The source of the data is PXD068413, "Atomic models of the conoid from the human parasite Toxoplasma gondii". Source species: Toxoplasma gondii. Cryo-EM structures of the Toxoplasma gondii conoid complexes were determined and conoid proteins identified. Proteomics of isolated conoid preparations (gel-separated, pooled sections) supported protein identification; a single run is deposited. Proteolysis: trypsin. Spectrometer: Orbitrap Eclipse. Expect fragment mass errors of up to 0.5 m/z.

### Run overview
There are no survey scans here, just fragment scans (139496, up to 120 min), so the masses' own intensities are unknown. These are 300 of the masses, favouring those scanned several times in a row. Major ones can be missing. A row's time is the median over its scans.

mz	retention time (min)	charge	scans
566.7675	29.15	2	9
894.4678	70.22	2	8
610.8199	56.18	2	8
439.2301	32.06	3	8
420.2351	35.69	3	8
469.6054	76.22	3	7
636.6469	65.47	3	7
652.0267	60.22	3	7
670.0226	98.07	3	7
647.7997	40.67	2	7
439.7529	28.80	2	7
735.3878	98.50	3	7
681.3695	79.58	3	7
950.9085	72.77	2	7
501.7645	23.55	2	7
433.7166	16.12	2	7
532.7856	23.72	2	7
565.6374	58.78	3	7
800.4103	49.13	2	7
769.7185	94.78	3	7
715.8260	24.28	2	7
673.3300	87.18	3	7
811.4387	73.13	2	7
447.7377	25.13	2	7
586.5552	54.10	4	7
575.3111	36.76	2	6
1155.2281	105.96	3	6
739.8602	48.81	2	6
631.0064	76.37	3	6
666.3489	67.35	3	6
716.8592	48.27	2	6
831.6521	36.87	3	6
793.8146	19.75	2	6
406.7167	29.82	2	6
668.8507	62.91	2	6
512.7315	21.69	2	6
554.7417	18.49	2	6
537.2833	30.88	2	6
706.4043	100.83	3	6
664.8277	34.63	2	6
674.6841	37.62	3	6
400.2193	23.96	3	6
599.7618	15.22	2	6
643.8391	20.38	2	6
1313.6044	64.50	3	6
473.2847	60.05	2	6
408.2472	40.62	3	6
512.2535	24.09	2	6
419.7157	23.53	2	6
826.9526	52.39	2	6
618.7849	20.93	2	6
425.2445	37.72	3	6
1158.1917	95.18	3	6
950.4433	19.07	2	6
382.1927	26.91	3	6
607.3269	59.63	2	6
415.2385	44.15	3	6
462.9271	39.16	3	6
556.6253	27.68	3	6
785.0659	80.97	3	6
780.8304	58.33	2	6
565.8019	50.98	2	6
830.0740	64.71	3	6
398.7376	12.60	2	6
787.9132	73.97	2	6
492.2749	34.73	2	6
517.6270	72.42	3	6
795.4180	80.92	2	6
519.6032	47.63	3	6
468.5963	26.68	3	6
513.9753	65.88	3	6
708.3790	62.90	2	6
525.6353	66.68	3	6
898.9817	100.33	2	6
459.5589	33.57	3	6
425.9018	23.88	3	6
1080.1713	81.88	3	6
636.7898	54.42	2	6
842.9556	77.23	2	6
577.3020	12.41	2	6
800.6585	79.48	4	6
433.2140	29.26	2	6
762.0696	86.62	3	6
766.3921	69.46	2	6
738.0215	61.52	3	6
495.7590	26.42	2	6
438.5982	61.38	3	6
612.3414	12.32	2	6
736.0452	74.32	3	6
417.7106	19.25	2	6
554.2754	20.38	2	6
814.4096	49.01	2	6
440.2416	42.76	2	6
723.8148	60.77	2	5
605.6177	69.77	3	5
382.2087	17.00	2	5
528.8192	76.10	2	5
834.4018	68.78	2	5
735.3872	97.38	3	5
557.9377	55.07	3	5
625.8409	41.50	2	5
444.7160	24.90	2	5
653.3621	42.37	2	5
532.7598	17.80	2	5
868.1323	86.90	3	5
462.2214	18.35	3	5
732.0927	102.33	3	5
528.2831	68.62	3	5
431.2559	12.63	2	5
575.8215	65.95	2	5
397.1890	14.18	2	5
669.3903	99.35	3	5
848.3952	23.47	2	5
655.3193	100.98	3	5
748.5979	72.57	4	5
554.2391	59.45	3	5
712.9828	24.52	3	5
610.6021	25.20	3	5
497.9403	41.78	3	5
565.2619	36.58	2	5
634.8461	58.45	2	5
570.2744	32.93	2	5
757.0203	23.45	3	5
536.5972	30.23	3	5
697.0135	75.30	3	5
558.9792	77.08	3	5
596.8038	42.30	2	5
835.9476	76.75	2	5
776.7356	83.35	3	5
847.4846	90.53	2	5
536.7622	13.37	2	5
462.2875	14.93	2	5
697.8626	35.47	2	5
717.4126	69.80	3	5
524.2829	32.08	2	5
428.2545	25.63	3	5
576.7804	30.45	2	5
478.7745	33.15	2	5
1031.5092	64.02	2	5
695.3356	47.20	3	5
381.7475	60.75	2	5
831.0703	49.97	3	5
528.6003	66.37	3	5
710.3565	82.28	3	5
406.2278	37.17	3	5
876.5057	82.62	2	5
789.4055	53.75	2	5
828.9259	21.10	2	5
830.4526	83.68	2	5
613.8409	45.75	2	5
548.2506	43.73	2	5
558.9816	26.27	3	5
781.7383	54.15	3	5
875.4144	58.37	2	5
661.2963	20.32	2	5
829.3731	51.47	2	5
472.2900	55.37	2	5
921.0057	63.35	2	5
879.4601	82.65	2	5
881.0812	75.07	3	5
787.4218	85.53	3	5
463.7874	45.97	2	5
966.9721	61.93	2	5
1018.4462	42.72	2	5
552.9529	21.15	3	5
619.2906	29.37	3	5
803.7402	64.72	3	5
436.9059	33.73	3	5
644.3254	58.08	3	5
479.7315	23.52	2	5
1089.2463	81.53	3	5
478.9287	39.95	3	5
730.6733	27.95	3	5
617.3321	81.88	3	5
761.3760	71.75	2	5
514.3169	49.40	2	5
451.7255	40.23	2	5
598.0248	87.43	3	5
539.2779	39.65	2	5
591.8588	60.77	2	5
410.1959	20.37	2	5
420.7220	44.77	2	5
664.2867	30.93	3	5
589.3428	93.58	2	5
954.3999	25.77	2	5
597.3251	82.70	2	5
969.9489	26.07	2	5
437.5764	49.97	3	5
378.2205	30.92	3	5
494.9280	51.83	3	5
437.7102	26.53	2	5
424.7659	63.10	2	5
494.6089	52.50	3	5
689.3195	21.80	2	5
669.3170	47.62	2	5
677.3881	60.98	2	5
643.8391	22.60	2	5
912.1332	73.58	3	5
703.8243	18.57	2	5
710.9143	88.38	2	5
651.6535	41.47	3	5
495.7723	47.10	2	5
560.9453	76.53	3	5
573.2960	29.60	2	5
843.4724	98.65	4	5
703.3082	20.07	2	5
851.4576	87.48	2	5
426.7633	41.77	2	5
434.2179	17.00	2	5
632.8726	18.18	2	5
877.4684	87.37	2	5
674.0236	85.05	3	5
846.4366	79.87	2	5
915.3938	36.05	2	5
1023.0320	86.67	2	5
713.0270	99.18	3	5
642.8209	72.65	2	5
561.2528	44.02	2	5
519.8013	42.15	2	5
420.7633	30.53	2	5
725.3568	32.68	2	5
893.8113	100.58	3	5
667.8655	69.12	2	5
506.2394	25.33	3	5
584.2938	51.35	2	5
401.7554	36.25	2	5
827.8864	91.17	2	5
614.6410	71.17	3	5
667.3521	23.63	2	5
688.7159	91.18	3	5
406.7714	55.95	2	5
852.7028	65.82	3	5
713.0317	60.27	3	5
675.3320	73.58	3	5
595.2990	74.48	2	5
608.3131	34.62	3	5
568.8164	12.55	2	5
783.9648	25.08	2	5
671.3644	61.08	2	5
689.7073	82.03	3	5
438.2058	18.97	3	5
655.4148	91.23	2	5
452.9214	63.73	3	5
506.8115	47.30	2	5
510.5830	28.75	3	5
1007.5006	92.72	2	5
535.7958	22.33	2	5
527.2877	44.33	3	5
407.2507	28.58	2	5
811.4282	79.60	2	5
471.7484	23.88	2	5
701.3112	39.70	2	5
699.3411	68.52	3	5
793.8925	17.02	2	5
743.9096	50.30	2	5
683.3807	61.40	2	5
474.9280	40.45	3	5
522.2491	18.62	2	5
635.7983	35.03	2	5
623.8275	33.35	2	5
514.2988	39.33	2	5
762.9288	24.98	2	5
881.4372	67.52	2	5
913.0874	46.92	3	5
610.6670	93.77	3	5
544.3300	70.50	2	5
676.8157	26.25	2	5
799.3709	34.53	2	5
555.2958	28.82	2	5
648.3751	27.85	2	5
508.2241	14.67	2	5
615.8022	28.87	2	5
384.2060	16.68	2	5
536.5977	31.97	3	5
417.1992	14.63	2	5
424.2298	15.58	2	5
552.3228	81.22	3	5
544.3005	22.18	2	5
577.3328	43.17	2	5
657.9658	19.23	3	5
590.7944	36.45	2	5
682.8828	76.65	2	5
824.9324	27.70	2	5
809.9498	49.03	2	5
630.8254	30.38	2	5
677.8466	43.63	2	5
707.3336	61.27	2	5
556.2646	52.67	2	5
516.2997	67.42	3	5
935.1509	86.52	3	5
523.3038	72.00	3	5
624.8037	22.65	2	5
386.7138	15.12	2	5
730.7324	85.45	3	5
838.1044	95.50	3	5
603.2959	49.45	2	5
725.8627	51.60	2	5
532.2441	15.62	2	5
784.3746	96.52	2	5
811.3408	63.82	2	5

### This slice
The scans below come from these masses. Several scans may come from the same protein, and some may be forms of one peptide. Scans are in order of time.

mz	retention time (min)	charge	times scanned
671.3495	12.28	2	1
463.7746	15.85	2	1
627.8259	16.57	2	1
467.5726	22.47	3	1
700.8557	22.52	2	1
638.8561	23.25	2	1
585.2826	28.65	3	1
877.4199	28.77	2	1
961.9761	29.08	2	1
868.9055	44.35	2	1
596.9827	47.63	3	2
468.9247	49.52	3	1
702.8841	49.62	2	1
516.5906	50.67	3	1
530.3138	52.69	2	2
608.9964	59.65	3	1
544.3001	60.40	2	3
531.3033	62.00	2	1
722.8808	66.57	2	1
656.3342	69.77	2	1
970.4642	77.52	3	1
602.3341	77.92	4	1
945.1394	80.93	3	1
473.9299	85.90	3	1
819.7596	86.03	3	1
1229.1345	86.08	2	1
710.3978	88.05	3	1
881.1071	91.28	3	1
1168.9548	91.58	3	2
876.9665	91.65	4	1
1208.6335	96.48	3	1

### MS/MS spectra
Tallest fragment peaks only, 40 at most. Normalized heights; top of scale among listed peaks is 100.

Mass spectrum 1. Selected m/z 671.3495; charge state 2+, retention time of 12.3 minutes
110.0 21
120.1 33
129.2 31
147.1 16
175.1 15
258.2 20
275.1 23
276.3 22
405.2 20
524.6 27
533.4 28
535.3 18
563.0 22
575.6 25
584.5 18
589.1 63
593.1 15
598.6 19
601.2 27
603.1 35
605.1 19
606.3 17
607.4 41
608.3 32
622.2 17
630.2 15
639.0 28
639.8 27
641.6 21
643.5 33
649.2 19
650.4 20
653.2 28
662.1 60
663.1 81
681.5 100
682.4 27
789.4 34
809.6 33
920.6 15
Assignment: AGFEQKPATHGAK (confidence 0.99)
Peak identities: {"H immonium": 110.0, "F immonium": 120.1, "b2": 129.2, "y1": 147.1, "b3-H2O or y3-NH3": 258.2, "y3": 275.1, "b3": 276.3, "b4": 405.2, "b5": 533.4, "b11^2+": 563.0, "y6": 584.5, "b12^2+ or y11-H2O^2+": 598.6, "y11^2+": 607.4, "b6-H2O": 643.5, "precursor-H2O^2+": 662.1, "y7": 681.5, "y7 isotope": 682.4, "y8": 809.6, "y9-NH3": 920.6}

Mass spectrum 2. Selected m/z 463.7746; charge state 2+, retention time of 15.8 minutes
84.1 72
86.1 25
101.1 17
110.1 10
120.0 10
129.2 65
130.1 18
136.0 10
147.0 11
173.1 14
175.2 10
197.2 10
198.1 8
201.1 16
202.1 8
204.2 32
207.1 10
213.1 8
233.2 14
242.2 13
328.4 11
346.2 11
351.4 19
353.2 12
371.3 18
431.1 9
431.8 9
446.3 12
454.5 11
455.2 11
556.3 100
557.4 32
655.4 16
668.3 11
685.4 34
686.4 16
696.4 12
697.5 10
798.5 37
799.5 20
Assignment: KLEPLGGGR (confidence 0.95)
Peak identities: {"L/I immonium": 86.1, "a1": 101.1, "y1": 175.2, "b2": 242.2, "y4": 346.2, "b3-H2O": 353.2, "b3": 371.3, "y6": 556.3, "y6 isotope": 557.4, "y7-NH3": 668.3, "y7": 685.4, "y7 isotope": 686.4, "y8": 798.5, "y8 isotope": 799.5}

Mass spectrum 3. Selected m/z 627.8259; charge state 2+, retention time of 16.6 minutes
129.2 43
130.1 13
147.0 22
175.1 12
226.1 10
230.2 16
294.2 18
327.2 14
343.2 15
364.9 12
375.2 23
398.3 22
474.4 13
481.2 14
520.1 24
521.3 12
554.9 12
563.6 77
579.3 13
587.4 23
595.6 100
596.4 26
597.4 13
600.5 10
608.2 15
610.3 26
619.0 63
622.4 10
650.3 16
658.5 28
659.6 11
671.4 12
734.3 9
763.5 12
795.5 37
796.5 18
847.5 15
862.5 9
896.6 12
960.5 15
Assignment: ESSGVHALVGGNK (confidence 0.99)
Peak identities: {"y1-H2O": 129.2, "y6^2+": 294.2, "b4-H2O": 343.2, "y4": 375.2, "y8^2+": 398.3, "y5": 474.4, "y11^2+": 520.1, "y12^2+": 563.6, "b6-H2O": 579.3, "y6": 587.4, "precursor-H2O^2+": 619.0, "b7-H2O": 650.3, "y7": 658.5, "y7 isotope": 659.6, "b8-H2O": 763.5, "y8": 795.5, "y8 isotope": 796.5, "b9-H2O": 862.5}

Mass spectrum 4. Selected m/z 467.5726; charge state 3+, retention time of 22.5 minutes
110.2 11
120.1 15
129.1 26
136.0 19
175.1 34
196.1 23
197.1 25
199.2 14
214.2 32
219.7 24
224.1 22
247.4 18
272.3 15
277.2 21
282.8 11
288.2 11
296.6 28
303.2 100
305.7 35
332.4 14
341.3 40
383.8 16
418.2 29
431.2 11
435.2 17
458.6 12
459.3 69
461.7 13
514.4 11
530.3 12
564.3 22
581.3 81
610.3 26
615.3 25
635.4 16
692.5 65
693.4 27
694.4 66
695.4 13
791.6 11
Assignment: GRDHSGVGAEFLR (confidence 0.99)
Peak identities: {"H immonium": 110.2, "F immonium": 120.1, "y1": 175.1, "b2-H2O": 196.1, "b2-NH3": 197.1, "b2": 214.2, "b5^2+": 277.2, "y4^2+": 282.8, "y2": 288.2, "b6^2+": 305.7, "b8^2+": 383.8, "y3-NH3": 418.2, "y3": 435.2, "precursor-H2O^3+": 461.7, "y4": 564.3, "b6": 610.3, "y5": 635.4, "y6": 692.5, "y6 isotope": 693.4, "y7": 791.6}

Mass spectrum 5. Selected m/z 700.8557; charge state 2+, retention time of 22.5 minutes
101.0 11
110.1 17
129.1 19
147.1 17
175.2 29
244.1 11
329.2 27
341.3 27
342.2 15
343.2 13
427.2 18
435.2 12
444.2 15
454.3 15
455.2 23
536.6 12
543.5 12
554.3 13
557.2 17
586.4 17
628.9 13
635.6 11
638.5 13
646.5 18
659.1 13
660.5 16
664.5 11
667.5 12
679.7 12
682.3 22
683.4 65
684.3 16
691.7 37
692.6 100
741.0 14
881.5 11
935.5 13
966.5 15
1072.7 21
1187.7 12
Assignment: GRDHSGVGAEFLR (confidence 0.99)
Peak identities: {"H immonium": 110.1, "y1": 175.2, "b3": 329.2, "y3": 435.2, "precursor-H2O^2+": 691.7, "y9": 935.5, "b10": 966.5, "y10": 1072.7, "y11": 1187.7}

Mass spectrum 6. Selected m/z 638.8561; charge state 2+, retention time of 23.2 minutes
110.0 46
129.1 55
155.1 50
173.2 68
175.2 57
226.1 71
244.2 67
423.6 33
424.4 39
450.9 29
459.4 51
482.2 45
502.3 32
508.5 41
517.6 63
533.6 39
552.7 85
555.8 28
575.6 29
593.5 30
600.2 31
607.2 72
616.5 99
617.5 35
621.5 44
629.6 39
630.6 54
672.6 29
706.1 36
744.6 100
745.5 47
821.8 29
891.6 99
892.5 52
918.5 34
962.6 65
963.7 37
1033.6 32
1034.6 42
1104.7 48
Assignment: ATAAAFKEQLAR (confidence 0.99)
Peak identities: {"b2-H2O": 155.1, "b2": 173.2, "y1": 175.2, "b3-H2O": 226.1, "b3": 244.2, "b9-H2O^2+": 450.9, "y9^2+": 517.6, "y5": 616.5, "y5 isotope": 617.5, "y6": 744.6, "y6 isotope": 745.5, "y7": 891.6, "y7 isotope": 892.5, "b9": 918.5, "y8": 962.6, "y8 isotope": 963.7, "y9": 1033.6, "y10": 1104.7}

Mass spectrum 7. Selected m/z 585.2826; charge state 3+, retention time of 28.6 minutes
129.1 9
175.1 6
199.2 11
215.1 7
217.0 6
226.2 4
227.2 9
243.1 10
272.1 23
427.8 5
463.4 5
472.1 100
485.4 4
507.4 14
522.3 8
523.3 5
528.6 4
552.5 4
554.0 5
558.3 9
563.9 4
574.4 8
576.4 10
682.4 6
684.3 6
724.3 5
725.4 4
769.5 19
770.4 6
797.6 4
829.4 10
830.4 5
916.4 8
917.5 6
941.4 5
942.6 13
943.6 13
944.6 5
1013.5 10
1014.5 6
Assignment: QKPQTSAPFSC[+57.0215]SYPR (confidence 0.99)
Peak identities: {"b2^2+": 129.1, "y1": 175.1, "y2": 272.1, "y8^2+": 507.4, "y4": 522.3, "y5": 682.4, "y6": 769.5, "y6 isotope": 770.4, "y7": 916.4, "y8": 1013.5, "y8 isotope": 1014.5}

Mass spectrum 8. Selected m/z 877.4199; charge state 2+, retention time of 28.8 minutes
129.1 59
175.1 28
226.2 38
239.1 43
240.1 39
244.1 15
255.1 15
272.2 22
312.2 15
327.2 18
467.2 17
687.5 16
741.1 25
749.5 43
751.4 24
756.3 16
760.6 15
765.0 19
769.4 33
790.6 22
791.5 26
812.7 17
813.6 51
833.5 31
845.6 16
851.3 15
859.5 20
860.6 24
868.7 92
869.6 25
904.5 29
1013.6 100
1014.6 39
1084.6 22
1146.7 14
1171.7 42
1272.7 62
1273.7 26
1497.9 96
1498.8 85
The same neutral mass as scan 7, in a different charge state and at about the same time. Recurring here: that scan's y1, y2, y6 and y8.
Assignment: QKPQTSAPFSC[+57.0215]SYPR (confidence 0.99)
Peak identities: {"y1": 175.1, "b2-H2O": 239.1, "y2-NH3": 255.1, "y2": 272.2, "y13^2+": 749.5, "y6-H2O": 751.4, "y6": 769.4, "b14^2+": 790.6, "y14^2+": 813.6, "precursor-H2O^2+": 868.7, "y8": 1013.6, "y8 isotope": 1014.6, "y9": 1084.6, "y10": 1171.7, "y11": 1272.7, "y11 isotope": 1273.7, "y13": 1497.9, "y13 isotope": 1498.8}

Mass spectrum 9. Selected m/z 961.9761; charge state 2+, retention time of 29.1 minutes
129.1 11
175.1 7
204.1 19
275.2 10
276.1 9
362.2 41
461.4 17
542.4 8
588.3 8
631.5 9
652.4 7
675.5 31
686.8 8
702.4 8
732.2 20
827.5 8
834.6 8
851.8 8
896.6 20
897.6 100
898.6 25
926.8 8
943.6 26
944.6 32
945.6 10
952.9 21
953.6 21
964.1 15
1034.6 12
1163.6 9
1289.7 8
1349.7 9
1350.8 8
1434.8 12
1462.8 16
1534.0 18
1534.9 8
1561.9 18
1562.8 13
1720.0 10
Assignment: RKQEYEEAEEGLVSAGK (confidence 0.99)
Peak identities: {"y1-H2O or a1": 129.1, "y2": 204.1, "y3": 275.2, "y4": 362.2, "y5": 461.4, "b4": 542.4, "y7": 631.5, "b11^2+": 675.5, "b12^2+": 732.2, "b6": 834.6, "y10-NH3": 943.6, "precursor-H2O^2+": 952.9, "b8": 1034.6, "b9": 1163.6, "b11": 1349.7, "b11 isotope": 1350.8, "a12": 1434.8, "b12": 1462.8, "b13": 1561.9, "b13 isotope": 1562.8, "b15": 1720.0}

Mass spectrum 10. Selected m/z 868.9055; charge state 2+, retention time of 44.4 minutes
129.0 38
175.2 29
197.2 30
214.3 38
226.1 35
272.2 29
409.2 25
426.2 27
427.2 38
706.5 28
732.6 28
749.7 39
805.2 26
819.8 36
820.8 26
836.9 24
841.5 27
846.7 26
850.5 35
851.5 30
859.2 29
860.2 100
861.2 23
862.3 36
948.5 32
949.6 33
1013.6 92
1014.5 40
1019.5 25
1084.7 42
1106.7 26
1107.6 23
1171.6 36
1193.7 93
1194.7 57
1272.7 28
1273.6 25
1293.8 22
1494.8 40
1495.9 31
Against scan 8, the neutral mass is about 17.03 Da lighter. Recurring here: that scan's y1, y2, y8, y9, y10, y11 and y13^2+.
Assignment: [-17.0265]-QKPQTSAPFSC[+57.0215]SYPR (confidence 0.99)
Peak identities: {"y1": 175.2, "y2": 272.2, "b7-H2O": 706.5, "y13^2+": 749.7, "precursor-H2O^2+": 860.2, "y8": 1013.6, "y8 isotope": 1014.5, "y9": 1084.7, "y10": 1171.6, "y11": 1272.7, "y11 isotope": 1273.6}

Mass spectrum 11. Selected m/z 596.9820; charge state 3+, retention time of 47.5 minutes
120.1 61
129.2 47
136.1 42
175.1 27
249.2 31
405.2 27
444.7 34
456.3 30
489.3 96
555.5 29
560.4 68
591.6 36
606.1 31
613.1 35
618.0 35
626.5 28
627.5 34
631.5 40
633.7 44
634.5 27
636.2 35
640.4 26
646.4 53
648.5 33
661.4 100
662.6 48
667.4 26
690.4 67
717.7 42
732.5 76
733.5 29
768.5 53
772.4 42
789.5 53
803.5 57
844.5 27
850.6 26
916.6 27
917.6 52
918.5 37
Assignment: LKGGAGAAAAFAAATAGGAER (confidence 0.99)
Peak identities: {"F immonium": 120.1, "y1": 175.1, "a6": 456.3, "y5": 489.3, "b7": 555.5, "y6": 560.4, "y14^2+": 618.0, "b8": 626.5, "y7": 661.4, "y7 isotope": 662.6, "y17^2+": 717.7, "y8": 732.5, "y8 isotope": 733.5, "b10": 768.5, "y9": 803.5}

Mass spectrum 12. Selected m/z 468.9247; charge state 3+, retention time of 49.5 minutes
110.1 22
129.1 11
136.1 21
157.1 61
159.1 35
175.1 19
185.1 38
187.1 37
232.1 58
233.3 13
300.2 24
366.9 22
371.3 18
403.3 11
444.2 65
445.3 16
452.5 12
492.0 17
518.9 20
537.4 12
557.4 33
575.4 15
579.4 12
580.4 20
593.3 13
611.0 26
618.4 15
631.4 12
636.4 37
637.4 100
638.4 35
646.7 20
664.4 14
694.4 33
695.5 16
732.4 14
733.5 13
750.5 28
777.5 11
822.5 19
Assignment: LAALDVQHIPDGR (confidence 0.99)
Peak identities: {"H immonium": 110.1, "a2 or y1-H2O": 157.1, "y1": 175.1, "b2": 185.1, "y2": 232.1, "y4": 444.2, "y4 isotope": 445.3, "y9^2+": 518.9, "y5": 557.4, "y10^2+": 575.4, "y11^2+": 611.0, "y12^2+": 646.7, "y6": 694.4, "y6 isotope": 695.5, "y7": 822.5}

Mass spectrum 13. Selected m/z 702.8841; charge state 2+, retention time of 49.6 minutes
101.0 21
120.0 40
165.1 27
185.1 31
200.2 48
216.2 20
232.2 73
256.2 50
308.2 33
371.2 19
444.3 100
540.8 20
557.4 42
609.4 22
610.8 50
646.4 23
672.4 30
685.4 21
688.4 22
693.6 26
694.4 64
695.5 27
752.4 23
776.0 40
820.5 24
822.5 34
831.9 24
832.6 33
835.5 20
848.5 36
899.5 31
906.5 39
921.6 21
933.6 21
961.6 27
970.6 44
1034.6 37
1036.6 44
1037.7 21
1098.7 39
Same neutral mass as scan 12, in a different charge state and at about the same time. Shared peaks include that scan's b2, y2, y4, y5, y6, y7, y11^2+ and y12^2+.
Assignment: LAALDVQHIPDGR (confidence 0.99)
Peak identities: {"b2": 185.1, "y2": 232.2, "b3": 256.2, "y4": 444.3, "y5": 557.4, "y11^2+": 610.8, "y12^2+": 646.4, "y6": 694.4, "y6 isotope": 695.5, "a8": 820.5, "y7": 822.5, "b8": 848.5, "y8": 921.6, "a9": 933.6, "b9": 961.6, "y9": 1036.6, "y9 isotope": 1037.7}

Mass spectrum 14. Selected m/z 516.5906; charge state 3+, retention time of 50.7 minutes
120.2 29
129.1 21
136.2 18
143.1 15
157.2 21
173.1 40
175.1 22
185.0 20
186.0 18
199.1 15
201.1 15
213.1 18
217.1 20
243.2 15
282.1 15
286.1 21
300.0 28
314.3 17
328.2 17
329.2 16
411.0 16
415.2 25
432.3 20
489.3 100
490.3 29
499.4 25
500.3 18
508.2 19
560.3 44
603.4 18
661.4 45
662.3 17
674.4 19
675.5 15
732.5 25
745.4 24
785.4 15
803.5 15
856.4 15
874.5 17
Compared with scan 11, the neutral mass is about 241.17 Da lighter. Recurring here: scan 11's y1, y5, y6, y7, y8 and y9. Shifted by that mass: that scan's b7 to 314.3 (b5 here).
Assignment: GGAGAAAAFAAATAGGAER (confidence 0.99)
Peak identities: {"F immonium": 120.2, "y1-H2O": 157.2, "y1": 175.1, "b4": 243.2, "y2-H2O or a5": 286.1, "b5": 314.3, "y4-NH3": 415.2, "y4": 432.3, "y5": 489.3, "y5 isotope": 490.3, "y6": 560.3, "y7": 661.4, "y7 isotope": 662.3, "b9": 674.4, "y8": 732.5, "b10": 745.4, "y9": 803.5, "y10": 874.5}

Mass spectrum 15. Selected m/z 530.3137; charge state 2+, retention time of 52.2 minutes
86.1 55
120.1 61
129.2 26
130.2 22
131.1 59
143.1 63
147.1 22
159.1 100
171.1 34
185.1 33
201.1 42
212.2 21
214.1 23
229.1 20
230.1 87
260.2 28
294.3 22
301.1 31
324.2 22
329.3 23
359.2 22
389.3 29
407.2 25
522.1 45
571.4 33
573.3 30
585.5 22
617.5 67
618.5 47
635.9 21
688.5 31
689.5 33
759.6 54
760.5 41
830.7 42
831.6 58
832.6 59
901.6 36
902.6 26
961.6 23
Assignment: SAAAAAPILFK (confidence 0.99)
Peak identities: {"L/I immonium": 86.1, "F immonium": 120.1, "y1-H2O": 129.2, "a2": 131.1, "y1": 147.1, "b2": 159.1, "b3-H2O": 212.2, "b3": 230.1, "y2": 294.3, "b4": 301.1, "y3-H2O": 389.3, "y3": 407.2, "y5": 617.5, "y6": 688.5, "y7": 759.6, "y8": 830.7, "y9": 901.6, "y9 isotope": 902.6}

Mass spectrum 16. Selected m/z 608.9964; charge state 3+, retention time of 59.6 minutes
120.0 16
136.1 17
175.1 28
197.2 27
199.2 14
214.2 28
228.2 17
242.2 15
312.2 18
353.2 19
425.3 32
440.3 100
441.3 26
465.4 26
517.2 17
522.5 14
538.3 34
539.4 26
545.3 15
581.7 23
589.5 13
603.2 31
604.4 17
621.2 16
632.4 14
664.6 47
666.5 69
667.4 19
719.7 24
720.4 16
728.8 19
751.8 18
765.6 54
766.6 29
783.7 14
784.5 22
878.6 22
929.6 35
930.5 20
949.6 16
Assignment: QLQQSGSM[+15.9949]ALVQILHR (confidence 0.99)
Peak identities: {"y1": 175.1, "a2": 214.2, "b2": 242.2, "y2": 312.2, "b3-NH3": 353.2, "y3": 425.3, "b9-H2O^2+": 465.4, "y4": 538.3, "precursor-H2O^3+": 603.2, "y11^2+": 621.2, "y12^2+": 664.6, "y5": 666.5, "y5 isotope": 667.4, "y13^2+": 728.8, "y6": 765.6, "y6 isotope": 766.6, "y7": 878.6, "y8": 949.6}

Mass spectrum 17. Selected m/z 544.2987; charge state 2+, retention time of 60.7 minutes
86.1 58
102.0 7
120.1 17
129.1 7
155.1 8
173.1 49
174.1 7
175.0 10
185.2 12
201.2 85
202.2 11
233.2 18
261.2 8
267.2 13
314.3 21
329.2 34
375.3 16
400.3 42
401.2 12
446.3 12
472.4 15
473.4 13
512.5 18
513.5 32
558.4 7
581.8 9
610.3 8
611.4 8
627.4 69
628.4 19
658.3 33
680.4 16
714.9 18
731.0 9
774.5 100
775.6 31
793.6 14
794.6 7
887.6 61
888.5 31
Assignment: AELFNLAGPR (confidence 0.99)
Peak identities: {"L/I immonium": 86.1, "F immonium": 120.1, "a2": 173.1, "y1": 175.0, "b2": 201.2, "b3 or y6^2+": 314.3, "y3": 329.2, "y4": 400.3, "y4 isotope": 401.2, "y5": 513.5, "b5-NH3": 558.4, "y6-NH3": 610.3, "y6": 627.4, "y6 isotope": 628.4, "y7": 774.5, "y7 isotope": 775.6, "y8": 887.6, "y8 isotope": 888.5}

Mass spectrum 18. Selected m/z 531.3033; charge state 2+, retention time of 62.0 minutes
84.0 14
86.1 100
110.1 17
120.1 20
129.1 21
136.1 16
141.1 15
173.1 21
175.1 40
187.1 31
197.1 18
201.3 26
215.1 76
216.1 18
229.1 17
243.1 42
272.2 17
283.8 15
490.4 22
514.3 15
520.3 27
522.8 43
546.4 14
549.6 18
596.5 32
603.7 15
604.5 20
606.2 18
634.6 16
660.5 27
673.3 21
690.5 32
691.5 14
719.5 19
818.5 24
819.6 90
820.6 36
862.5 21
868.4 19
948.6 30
Assignment: LEEGIFVVR (confidence 0.99)
Peak identities: {"F immonium": 120.1, "y1": 175.1, "a2": 215.1, "b2": 243.1, "a5": 514.3, "y4": 520.3, "y6": 690.5, "y6 isotope": 691.5, "y7": 819.6, "y7 isotope": 820.6, "y8": 948.6}

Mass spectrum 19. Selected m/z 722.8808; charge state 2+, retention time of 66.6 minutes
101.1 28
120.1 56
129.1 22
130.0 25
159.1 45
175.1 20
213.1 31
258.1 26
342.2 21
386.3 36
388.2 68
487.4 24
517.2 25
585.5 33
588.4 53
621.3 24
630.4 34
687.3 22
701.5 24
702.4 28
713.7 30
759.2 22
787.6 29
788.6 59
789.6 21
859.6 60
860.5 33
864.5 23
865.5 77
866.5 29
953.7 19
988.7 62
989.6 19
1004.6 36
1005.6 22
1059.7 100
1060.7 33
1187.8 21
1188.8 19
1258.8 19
Assignment: WAQAEASLASLAAR (confidence 0.99)
Peak identities: {"y1": 175.1, "b2": 258.1, "b3": 386.3, "y5": 517.2, "y6": 588.4, "y7": 701.5, "precursor-H2O^2+": 713.7, "y8": 788.6, "y8 isotope": 789.6, "y9": 859.6, "y9 isotope": 860.5, "y10": 988.7, "y10 isotope": 989.6, "y11": 1059.7, "y11 isotope": 1060.7, "y12": 1187.8, "y12 isotope": 1188.8, "y13": 1258.8}

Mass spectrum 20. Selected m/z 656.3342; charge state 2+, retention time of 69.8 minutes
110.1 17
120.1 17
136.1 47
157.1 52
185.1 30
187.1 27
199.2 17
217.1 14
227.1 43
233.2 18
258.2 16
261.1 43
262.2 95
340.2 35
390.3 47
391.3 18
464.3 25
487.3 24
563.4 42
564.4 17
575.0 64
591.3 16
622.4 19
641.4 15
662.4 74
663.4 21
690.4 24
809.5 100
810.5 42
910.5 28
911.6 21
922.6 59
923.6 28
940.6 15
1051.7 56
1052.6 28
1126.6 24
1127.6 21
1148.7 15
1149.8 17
Assignment: YPELFVVSDSR (confidence 0.99)
Peak identities: {"F immonium": 120.1, "y1-H2O": 157.1, "a2": 233.2, "b2": 261.1, "y2": 262.2, "b3": 390.3, "y4": 464.3, "y5": 563.4, "y5 isotope": 564.4, "y10^2+": 575.0, "y6": 662.4, "y6 isotope": 663.4, "y7": 809.5, "y7 isotope": 810.5, "y8": 922.6, "y8 isotope": 923.6, "y9": 1051.7, "y9 isotope": 1052.6, "y10": 1148.7}

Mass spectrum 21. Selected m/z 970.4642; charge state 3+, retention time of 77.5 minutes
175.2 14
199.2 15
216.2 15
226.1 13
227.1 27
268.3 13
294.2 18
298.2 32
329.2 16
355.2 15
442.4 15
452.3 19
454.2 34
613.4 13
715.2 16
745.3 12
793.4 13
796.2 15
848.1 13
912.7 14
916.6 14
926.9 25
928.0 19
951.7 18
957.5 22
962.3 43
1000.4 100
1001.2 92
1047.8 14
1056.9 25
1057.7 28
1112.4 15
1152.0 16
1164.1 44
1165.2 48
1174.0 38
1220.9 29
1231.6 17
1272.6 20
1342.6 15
Assignment: LLAATLSQLPAC[+57.0215]SAGSHC[+57.0215]C[+57.0215]GTSLVC[+57.0215]FK (confidence 0.90)
Peak identities: {"a2": 199.2, "b2": 227.1, "y2": 294.2, "b3": 298.2, "a5": 442.4, "b5-H2O": 452.3, "y3": 454.2, "y23^3+": 848.1, "y17^2+": 951.7, "y18^2+ or b19^2+": 1000.4, "y19^2+": 1056.9, "y21^2+": 1164.1, "y22^2+": 1220.9, "y10": 1231.6}

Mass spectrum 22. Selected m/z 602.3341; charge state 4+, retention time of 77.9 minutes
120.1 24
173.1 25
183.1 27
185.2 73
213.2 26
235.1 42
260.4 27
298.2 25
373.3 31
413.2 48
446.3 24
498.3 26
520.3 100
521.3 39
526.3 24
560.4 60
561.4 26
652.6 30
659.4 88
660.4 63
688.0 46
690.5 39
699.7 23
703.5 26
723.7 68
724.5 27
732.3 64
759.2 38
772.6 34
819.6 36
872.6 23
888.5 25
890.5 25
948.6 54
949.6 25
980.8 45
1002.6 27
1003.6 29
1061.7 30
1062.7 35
Compared with scan 18, this peptide measures about 1344.72 Da heavier. The peaks in common include that scan's y4, y6, y7 and y8.
Assignment: VLPHLADGSAAANKLEEGIFVVR (confidence 0.99)
Peak identities: {"F immonium": 120.1, "a2": 185.2, "b2": 213.2, "y3": 373.3, "y4": 520.3, "y4 isotope": 521.3, "b5": 560.4, "b5 isotope": 561.4, "y11^2+": 652.6, "y12^2+": 688.0, "y6": 690.5, "y13^2+": 723.7, "y21^3+": 732.3, "y14^2+": 759.2, "y7": 819.6, "b9-H2O": 872.6, "y17^2+": 888.5, "b9": 890.5, "y8": 948.6, "y8 isotope": 949.6, "y19^2+": 980.8, "y9": 1061.7}

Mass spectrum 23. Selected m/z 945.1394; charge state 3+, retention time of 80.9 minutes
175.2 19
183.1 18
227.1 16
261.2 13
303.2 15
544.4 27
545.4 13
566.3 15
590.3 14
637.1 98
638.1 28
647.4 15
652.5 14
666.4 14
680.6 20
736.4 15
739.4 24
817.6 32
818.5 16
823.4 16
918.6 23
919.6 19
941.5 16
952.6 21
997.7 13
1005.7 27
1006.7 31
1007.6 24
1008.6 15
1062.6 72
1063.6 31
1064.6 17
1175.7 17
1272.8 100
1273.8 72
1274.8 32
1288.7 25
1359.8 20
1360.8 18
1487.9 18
Assignment: LM[+15.9949]SAFVASPSPELGASPLGSTGSEGLAGAR (confidence 0.99)
Peak identities: {"y1": 175.2, "b2": 261.2, "y3": 303.2, "y6": 544.4, "y6 isotope": 545.4, "b5": 566.3, "y14^2+": 637.1, "b6-H2O": 647.4, "y15^2+": 680.6, "b7": 736.4, "y9": 817.6, "y9 isotope": 818.5, "b8": 823.4, "y10": 918.6, "y11": 1005.7, "y12": 1062.6, "y12 isotope": 1063.6, "y13": 1175.7, "y14": 1272.8, "y14 isotope": 1273.8, "y15": 1359.8, "y17": 1487.9}

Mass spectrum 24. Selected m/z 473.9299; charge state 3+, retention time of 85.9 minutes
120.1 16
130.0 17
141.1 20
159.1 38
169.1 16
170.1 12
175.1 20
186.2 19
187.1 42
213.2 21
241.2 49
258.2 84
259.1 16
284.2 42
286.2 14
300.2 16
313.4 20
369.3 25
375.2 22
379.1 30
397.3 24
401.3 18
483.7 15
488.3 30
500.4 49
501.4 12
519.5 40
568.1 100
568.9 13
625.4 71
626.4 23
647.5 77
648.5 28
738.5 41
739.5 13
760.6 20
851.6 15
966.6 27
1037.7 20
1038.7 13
Assignment: WVPADLLHLAER (confidence 0.99)
Peak identities: {"W immonium": 159.1, "y1": 175.1, "a2": 258.2, "b2": 286.2, "y5^2+": 313.4, "y3": 375.2, "y10^3+": 379.1, "y8^2+": 483.7, "y4": 488.3, "y9^2+": 519.5, "y10^2+": 568.1, "y5": 625.4, "y5 isotope": 626.4, "y6": 738.5, "y6 isotope": 739.5, "y7": 851.6, "y8": 966.6, "y9": 1037.7, "y9 isotope": 1038.7}

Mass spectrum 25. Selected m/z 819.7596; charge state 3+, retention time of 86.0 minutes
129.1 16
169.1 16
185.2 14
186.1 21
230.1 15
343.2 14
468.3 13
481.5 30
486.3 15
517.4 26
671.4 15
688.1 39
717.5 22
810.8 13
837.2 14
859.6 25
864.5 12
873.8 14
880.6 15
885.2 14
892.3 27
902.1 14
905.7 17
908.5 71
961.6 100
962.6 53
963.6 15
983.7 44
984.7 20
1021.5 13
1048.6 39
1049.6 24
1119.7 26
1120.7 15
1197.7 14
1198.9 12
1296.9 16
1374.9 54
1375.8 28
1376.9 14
Assignment: GQPSTSLPTLTPSAASPFSLGEGVR (confidence 0.90)
Peak identities: {"b2-NH3": 169.1, "b2": 186.1, "y9^2+": 481.5, "y5": 517.4, "b7": 671.4, "y14^2+": 688.1, "y7": 717.5, "y8": 864.5, "y18-H2O^2+": 885.2, "b19-H2O^2+": 905.7, "y9": 961.6, "y9 isotope": 962.6, "y10": 1048.6, "y10 isotope": 1049.6, "y11": 1119.7, "y11 isotope": 1120.7, "y14": 1374.9, "y14 isotope": 1375.8}

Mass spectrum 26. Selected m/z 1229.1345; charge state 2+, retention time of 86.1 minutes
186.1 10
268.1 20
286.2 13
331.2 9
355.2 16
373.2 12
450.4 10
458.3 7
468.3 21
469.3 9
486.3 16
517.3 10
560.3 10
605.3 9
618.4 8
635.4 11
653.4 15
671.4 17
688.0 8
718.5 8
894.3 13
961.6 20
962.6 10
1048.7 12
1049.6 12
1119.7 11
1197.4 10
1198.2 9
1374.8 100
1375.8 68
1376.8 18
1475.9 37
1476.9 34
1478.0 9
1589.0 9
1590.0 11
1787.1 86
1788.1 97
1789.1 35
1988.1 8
Same neutral mass as scan 25, in a different charge state and at about the same time. The peaks in common include scan 25's b2, b7, y5, y9, y10, y11, y14 and y14^2+.
Assignment: GQPSTSLPTLTPSAASPFSLGEGVR (confidence 0.90)
Peak identities: {"b2": 186.1, "y3": 331.2, "y5": 517.3, "b7-H2O": 653.4, "b7": 671.4, "y14^2+": 688.0, "y18^2+": 894.3, "y9": 961.6, "y9 isotope": 962.6, "y10": 1048.7, "y11": 1119.7, "y14": 1374.8, "y14 isotope": 1375.8, "y15": 1475.9, "y15 isotope": 1476.9, "y16": 1589.0, "y18": 1787.1, "y18 isotope": 1788.1}

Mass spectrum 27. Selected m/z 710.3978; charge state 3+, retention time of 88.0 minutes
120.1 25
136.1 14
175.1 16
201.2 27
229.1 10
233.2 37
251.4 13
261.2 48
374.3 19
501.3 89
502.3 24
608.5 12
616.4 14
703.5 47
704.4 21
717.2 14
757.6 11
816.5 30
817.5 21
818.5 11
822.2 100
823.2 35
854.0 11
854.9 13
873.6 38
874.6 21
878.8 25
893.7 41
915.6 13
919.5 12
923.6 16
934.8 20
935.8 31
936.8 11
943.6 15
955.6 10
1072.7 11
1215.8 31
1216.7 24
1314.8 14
Assignment: IFLLPLSC[+57.0215]LAKPASSDAGLR (confidence 0.90)
Peak identities: {"F immonium": 120.1, "y1": 175.1, "a2": 233.2, "b2": 261.2, "b3": 374.3, "y10^2+": 501.3, "y14^2+": 717.2, "y16^2+": 822.2, "y9": 873.6, "y9 isotope": 874.6, "y17^2+": 878.8, "y11": 1072.7}

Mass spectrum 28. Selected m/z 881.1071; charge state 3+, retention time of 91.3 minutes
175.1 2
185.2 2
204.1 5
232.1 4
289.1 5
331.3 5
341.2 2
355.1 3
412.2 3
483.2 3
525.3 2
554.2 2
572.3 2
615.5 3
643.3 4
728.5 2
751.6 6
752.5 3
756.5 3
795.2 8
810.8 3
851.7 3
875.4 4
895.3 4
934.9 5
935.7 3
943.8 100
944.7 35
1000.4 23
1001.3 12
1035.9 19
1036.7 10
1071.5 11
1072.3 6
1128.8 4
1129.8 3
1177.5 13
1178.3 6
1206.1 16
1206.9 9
Assignment: C[+57.0215]AGPDAALPSLSPSSPLAGLFEGDRR (confidence 0.99)
Peak identities: {"y1": 175.1, "a2": 204.1, "b2": 232.1, "b3": 289.1, "y2": 331.3, "b5-H2O": 483.2, "b6-H2O": 554.2, "b6": 572.3, "b7": 643.3, "y14^2+": 751.6, "b8": 756.5, "y15^2+": 795.2, "y16^2+": 851.7, "y17^2+": 895.3, "y18^2+": 943.8, "y19^2+": 1000.4, "y20^2+": 1035.9, "y21^2+": 1071.5, "y22^2+": 1128.8, "y23^2+": 1177.5, "y24^2+": 1206.1}

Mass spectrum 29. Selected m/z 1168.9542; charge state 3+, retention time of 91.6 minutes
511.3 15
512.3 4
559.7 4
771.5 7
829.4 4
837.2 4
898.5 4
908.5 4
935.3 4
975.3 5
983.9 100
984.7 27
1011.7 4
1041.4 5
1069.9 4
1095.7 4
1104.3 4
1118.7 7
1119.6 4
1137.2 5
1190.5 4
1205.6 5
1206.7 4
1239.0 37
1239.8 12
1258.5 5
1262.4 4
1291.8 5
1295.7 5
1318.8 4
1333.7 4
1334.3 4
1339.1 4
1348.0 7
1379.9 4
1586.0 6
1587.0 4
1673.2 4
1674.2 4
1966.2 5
Assignment: LSLSDANGASIPGALGDPPVSPAVLSPLHGPAGAVSGR (confidence 0.90)
Peak identities: {"y11^2+": 511.3, "y9": 771.5, "b9": 829.4, "y18^2+": 837.2, "b10-H2O": 898.5, "y10": 908.5, "y20^2+": 935.3, "y21^2+": 983.9, "b11-H2O": 1011.7, "y22^2+": 1041.4, "y23^2+": 1069.9, "y12": 1118.7, "y12 isotope": 1119.6, "y26^2+": 1190.5, "y13": 1205.6, "y13 isotope": 1206.7, "y27^2+": 1239.0, "y14": 1318.8, "y29^2+": 1339.1, "y17": 1586.0, "y17 isotope": 1587.0, "y18": 1673.2, "y18 isotope": 1674.2, "y21": 1966.2}

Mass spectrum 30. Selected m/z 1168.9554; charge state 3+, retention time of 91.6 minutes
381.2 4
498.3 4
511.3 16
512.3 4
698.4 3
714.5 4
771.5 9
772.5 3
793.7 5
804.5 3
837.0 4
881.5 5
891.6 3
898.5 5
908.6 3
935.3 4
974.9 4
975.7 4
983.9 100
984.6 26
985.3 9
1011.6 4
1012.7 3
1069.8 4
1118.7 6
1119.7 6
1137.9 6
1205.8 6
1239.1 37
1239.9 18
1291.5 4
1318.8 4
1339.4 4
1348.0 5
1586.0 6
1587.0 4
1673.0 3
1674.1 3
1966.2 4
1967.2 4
Same precursor as scan 29 and at about the same time. Recurring here: scan 29's y14, y17, y18, y20^2+, y21, y21^2+, y23^2+ and y27^2+.
Assignment: LSLSDANGASIPGALGDPPVSPAVLSPLHGPAGAVSGR (confidence 0.90)
Peak identities: {"b5-H2O": 498.3, "y11^2+": 511.3, "y8": 714.5, "y9": 771.5, "y9 isotope": 772.5, "y17^2+": 793.7, "y10-NH3": 891.6, "b10-H2O": 898.5, "y10": 908.6, "y20^2+": 935.3, "y21^2+": 983.9, "b11-H2O": 1011.6, "y23^2+": 1069.8, "y12": 1118.7, "y13": 1205.8, "y27^2+": 1239.1, "y14": 1318.8, "y17": 1586.0, "y17 isotope": 1587.0, "y18": 1673.0, "y18 isotope": 1674.1, "y21": 1966.2, "y21 isotope": 1967.2}

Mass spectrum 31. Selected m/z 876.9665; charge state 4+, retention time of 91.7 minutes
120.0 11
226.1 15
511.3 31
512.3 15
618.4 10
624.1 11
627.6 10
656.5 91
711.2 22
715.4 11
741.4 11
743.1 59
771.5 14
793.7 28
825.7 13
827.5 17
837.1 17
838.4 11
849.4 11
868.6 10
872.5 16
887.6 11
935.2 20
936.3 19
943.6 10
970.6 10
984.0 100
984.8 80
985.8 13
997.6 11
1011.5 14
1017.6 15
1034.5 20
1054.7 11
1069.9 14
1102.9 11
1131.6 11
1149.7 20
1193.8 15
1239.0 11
Same neutral mass as scan 29, in a different charge state and at about the same time. The peaks in common include scan 29's y9, y11^2+, y18^2+, y20^2+, y21^2+, y23^2+ and y27^2+.
Assignment: LSLSDANGASIPGALGDPPVSPAVLSPLHGPAGAVSGR (confidence 0.90)
Peak identities: {"y11^2+": 511.3, "y21^3+": 656.5, "b8-NH3": 741.4, "y9": 771.5, "y18^2+": 837.1, "precursor-H2O^4+": 872.5, "y20^2+": 935.2, "y21^2+": 984.0, "y33^3+": 997.6, "b11-H2O": 1011.5, "y23^2+": 1069.9, "y37^3+": 1131.6, "y27^2+": 1239.0}

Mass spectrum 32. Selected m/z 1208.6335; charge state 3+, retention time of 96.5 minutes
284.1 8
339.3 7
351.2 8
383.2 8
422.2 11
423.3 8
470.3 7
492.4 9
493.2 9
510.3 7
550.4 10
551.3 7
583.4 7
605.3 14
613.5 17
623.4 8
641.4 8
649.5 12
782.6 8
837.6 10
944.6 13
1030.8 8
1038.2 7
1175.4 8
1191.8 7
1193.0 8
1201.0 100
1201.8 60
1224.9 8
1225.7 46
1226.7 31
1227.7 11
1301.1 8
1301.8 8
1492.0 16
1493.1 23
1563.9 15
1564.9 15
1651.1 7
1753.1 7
Assignment: ISTGPGGAPWVSLPPGVAQVTSPLQPALSC[+57.0215]VGQHTR picked at isotope +1 (confidence 0.60)
Peak identities: {"b3-H2O": 284.1, "y11^2+ or a8": 613.5, "b8-H2O": 623.4, "b8": 641.4, "y14^2+": 782.6, "y8": 944.6, "b22^2+": 1030.8, "y23-H2O^2+": 1191.8, "y23^2+": 1201.0, "y11": 1225.7, "y11 isotope": 1226.7, "y25^2+": 1301.1, "y28^2+": 1492.0, "y14": 1563.9, "y14 isotope": 1564.9, "y15": 1651.1}

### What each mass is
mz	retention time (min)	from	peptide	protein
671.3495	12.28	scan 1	AGFEQKPATHGAK	Myosin J (A0A7J6K1W9)
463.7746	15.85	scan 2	KLEPLGGGR	Myosin J (A0A7J6K1W9)
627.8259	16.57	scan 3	ESSGVHALVGGNK	Myosin J (A0A7J6K1W9)
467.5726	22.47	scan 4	GRDHSGVGAEFLR	Myosin J (A0A7J6K1W9)
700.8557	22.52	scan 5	GRDHSGVGAEFLR	Myosin J (A0A7J6K1W9)
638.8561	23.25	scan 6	ATAAAFKEQLAR	Myosin J (A0A7J6K1W9)
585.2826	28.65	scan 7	QKPQTSAPFSC[+57.0215]SYPR	Myosin J (A0A7J6K1W9)
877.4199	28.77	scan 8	QKPQTSAPFSC[+57.0215]SYPR	Myosin J (A0A7J6K1W9)
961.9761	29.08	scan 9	RKQEYEEAEEGLVSAGK	Myosin J (A0A7J6K1W9)
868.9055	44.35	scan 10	[-17.0265]-QKPQTSAPFSC[+57.0215]SYPR	Myosin J (A0A7J6K1W9)
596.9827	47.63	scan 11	LKGGAGAAAAFAAATAGGAER	Myosin J (A0A7J6K1W9)
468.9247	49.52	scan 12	LAALDVQHIPDGR	Myosin J (A0A7J6K1W9)
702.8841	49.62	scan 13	LAALDVQHIPDGR	Myosin J (A0A7J6K1W9)
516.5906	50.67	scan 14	GGAGAAAAFAAATAGGAER	Myosin J (A0A7J6K1W9)
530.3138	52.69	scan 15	SAAAAAPILFK	Myosin J (A0A7J6K1W9)
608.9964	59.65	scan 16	QLQQSGSM[+15.9949]ALVQILHR	Myosin J (A0A7J6K1W9)
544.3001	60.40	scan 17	AELFNLAGPR	Myosin J (A0A7J6K1W9)
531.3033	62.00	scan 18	LEEGIFVVR	Myosin J (A0A7J6K1W9)
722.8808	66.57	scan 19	WAQAEASLASLAAR	Myosin J (A0A7J6K1W9)
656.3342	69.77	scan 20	YPELFVVSDSR	Myosin J (A0A7J6K1W9)
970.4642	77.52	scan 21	LLAATLSQLPAC[+57.0215]SAGSHC[+57.0215]C[+57.0215]GTSLVC[+57.0215]FK	Myosin J (A0A7J6K1W9)
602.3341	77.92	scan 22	VLPHLADGSAAANKLEEGIFVVR	Myosin J (A0A7J6K1W9)
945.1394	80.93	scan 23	LM[+15.9949]SAFVASPSPELGASPLGSTGSEGLAGAR	Myosin J (A0A7J6K1W9)
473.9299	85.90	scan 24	WVPADLLHLAER	Myosin J (A0A7J6K1W9)
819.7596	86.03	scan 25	GQPSTSLPTLTPSAASPFSLGEGVR	Myosin J (A0A7J6K1W9)
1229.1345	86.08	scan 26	GQPSTSLPTLTPSAASPFSLGEGVR	Myosin J (A0A7J6K1W9)
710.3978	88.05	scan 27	IFLLPLSC[+57.0215]LAKPASSDAGLR	Myosin J (A0A7J6K1W9)
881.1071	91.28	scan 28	C[+57.0215]AGPDAALPSLSPSSPLAGLFEGDRR	Myosin J (A0A7J6K1W9)
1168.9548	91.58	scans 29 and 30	LSLSDANGASIPGALGDPPVSPAVLSPLHGPAGAVSGR	Myosin J (A0A7J6K1W9)
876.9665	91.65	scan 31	LSLSDANGASIPGALGDPPVSPAVLSPLHGPAGAVSGR	Myosin J (A0A7J6K1W9)
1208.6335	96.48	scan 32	ISTGPGGAPWVSLPPGVAQVTSPLQPALSC[+57.0215]VGQHTR picked at isotope +1 (uncertain)	Myosin J (A0A7J6K1W9), if the peptide is right

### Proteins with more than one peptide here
- Scans 1, 2, 3, 4, 5, 6, 7, 8, 9, 10, 11, 12, 13, 14, 15, 16, 17, 18, 19, 20, 21, 22, 23, 24, 25, 26, 27, 28, 29, 30 and 31: 24 peptides of Myosin J (TGRH88_072430, A0A7J6K1W9). These scans cover residues 895-924, 1000-1084, 1124-1174, 1227-1242, 1252-1263, 1281-1320, 1442-1455, 1523-1532, 1569-1581, 1633-1643, 1646-1665, 1673-1698, 1774-1782, 1836-1860, 1960-1971 and 2121-2135 of its 2592 residues. Scan 32 may belong here too.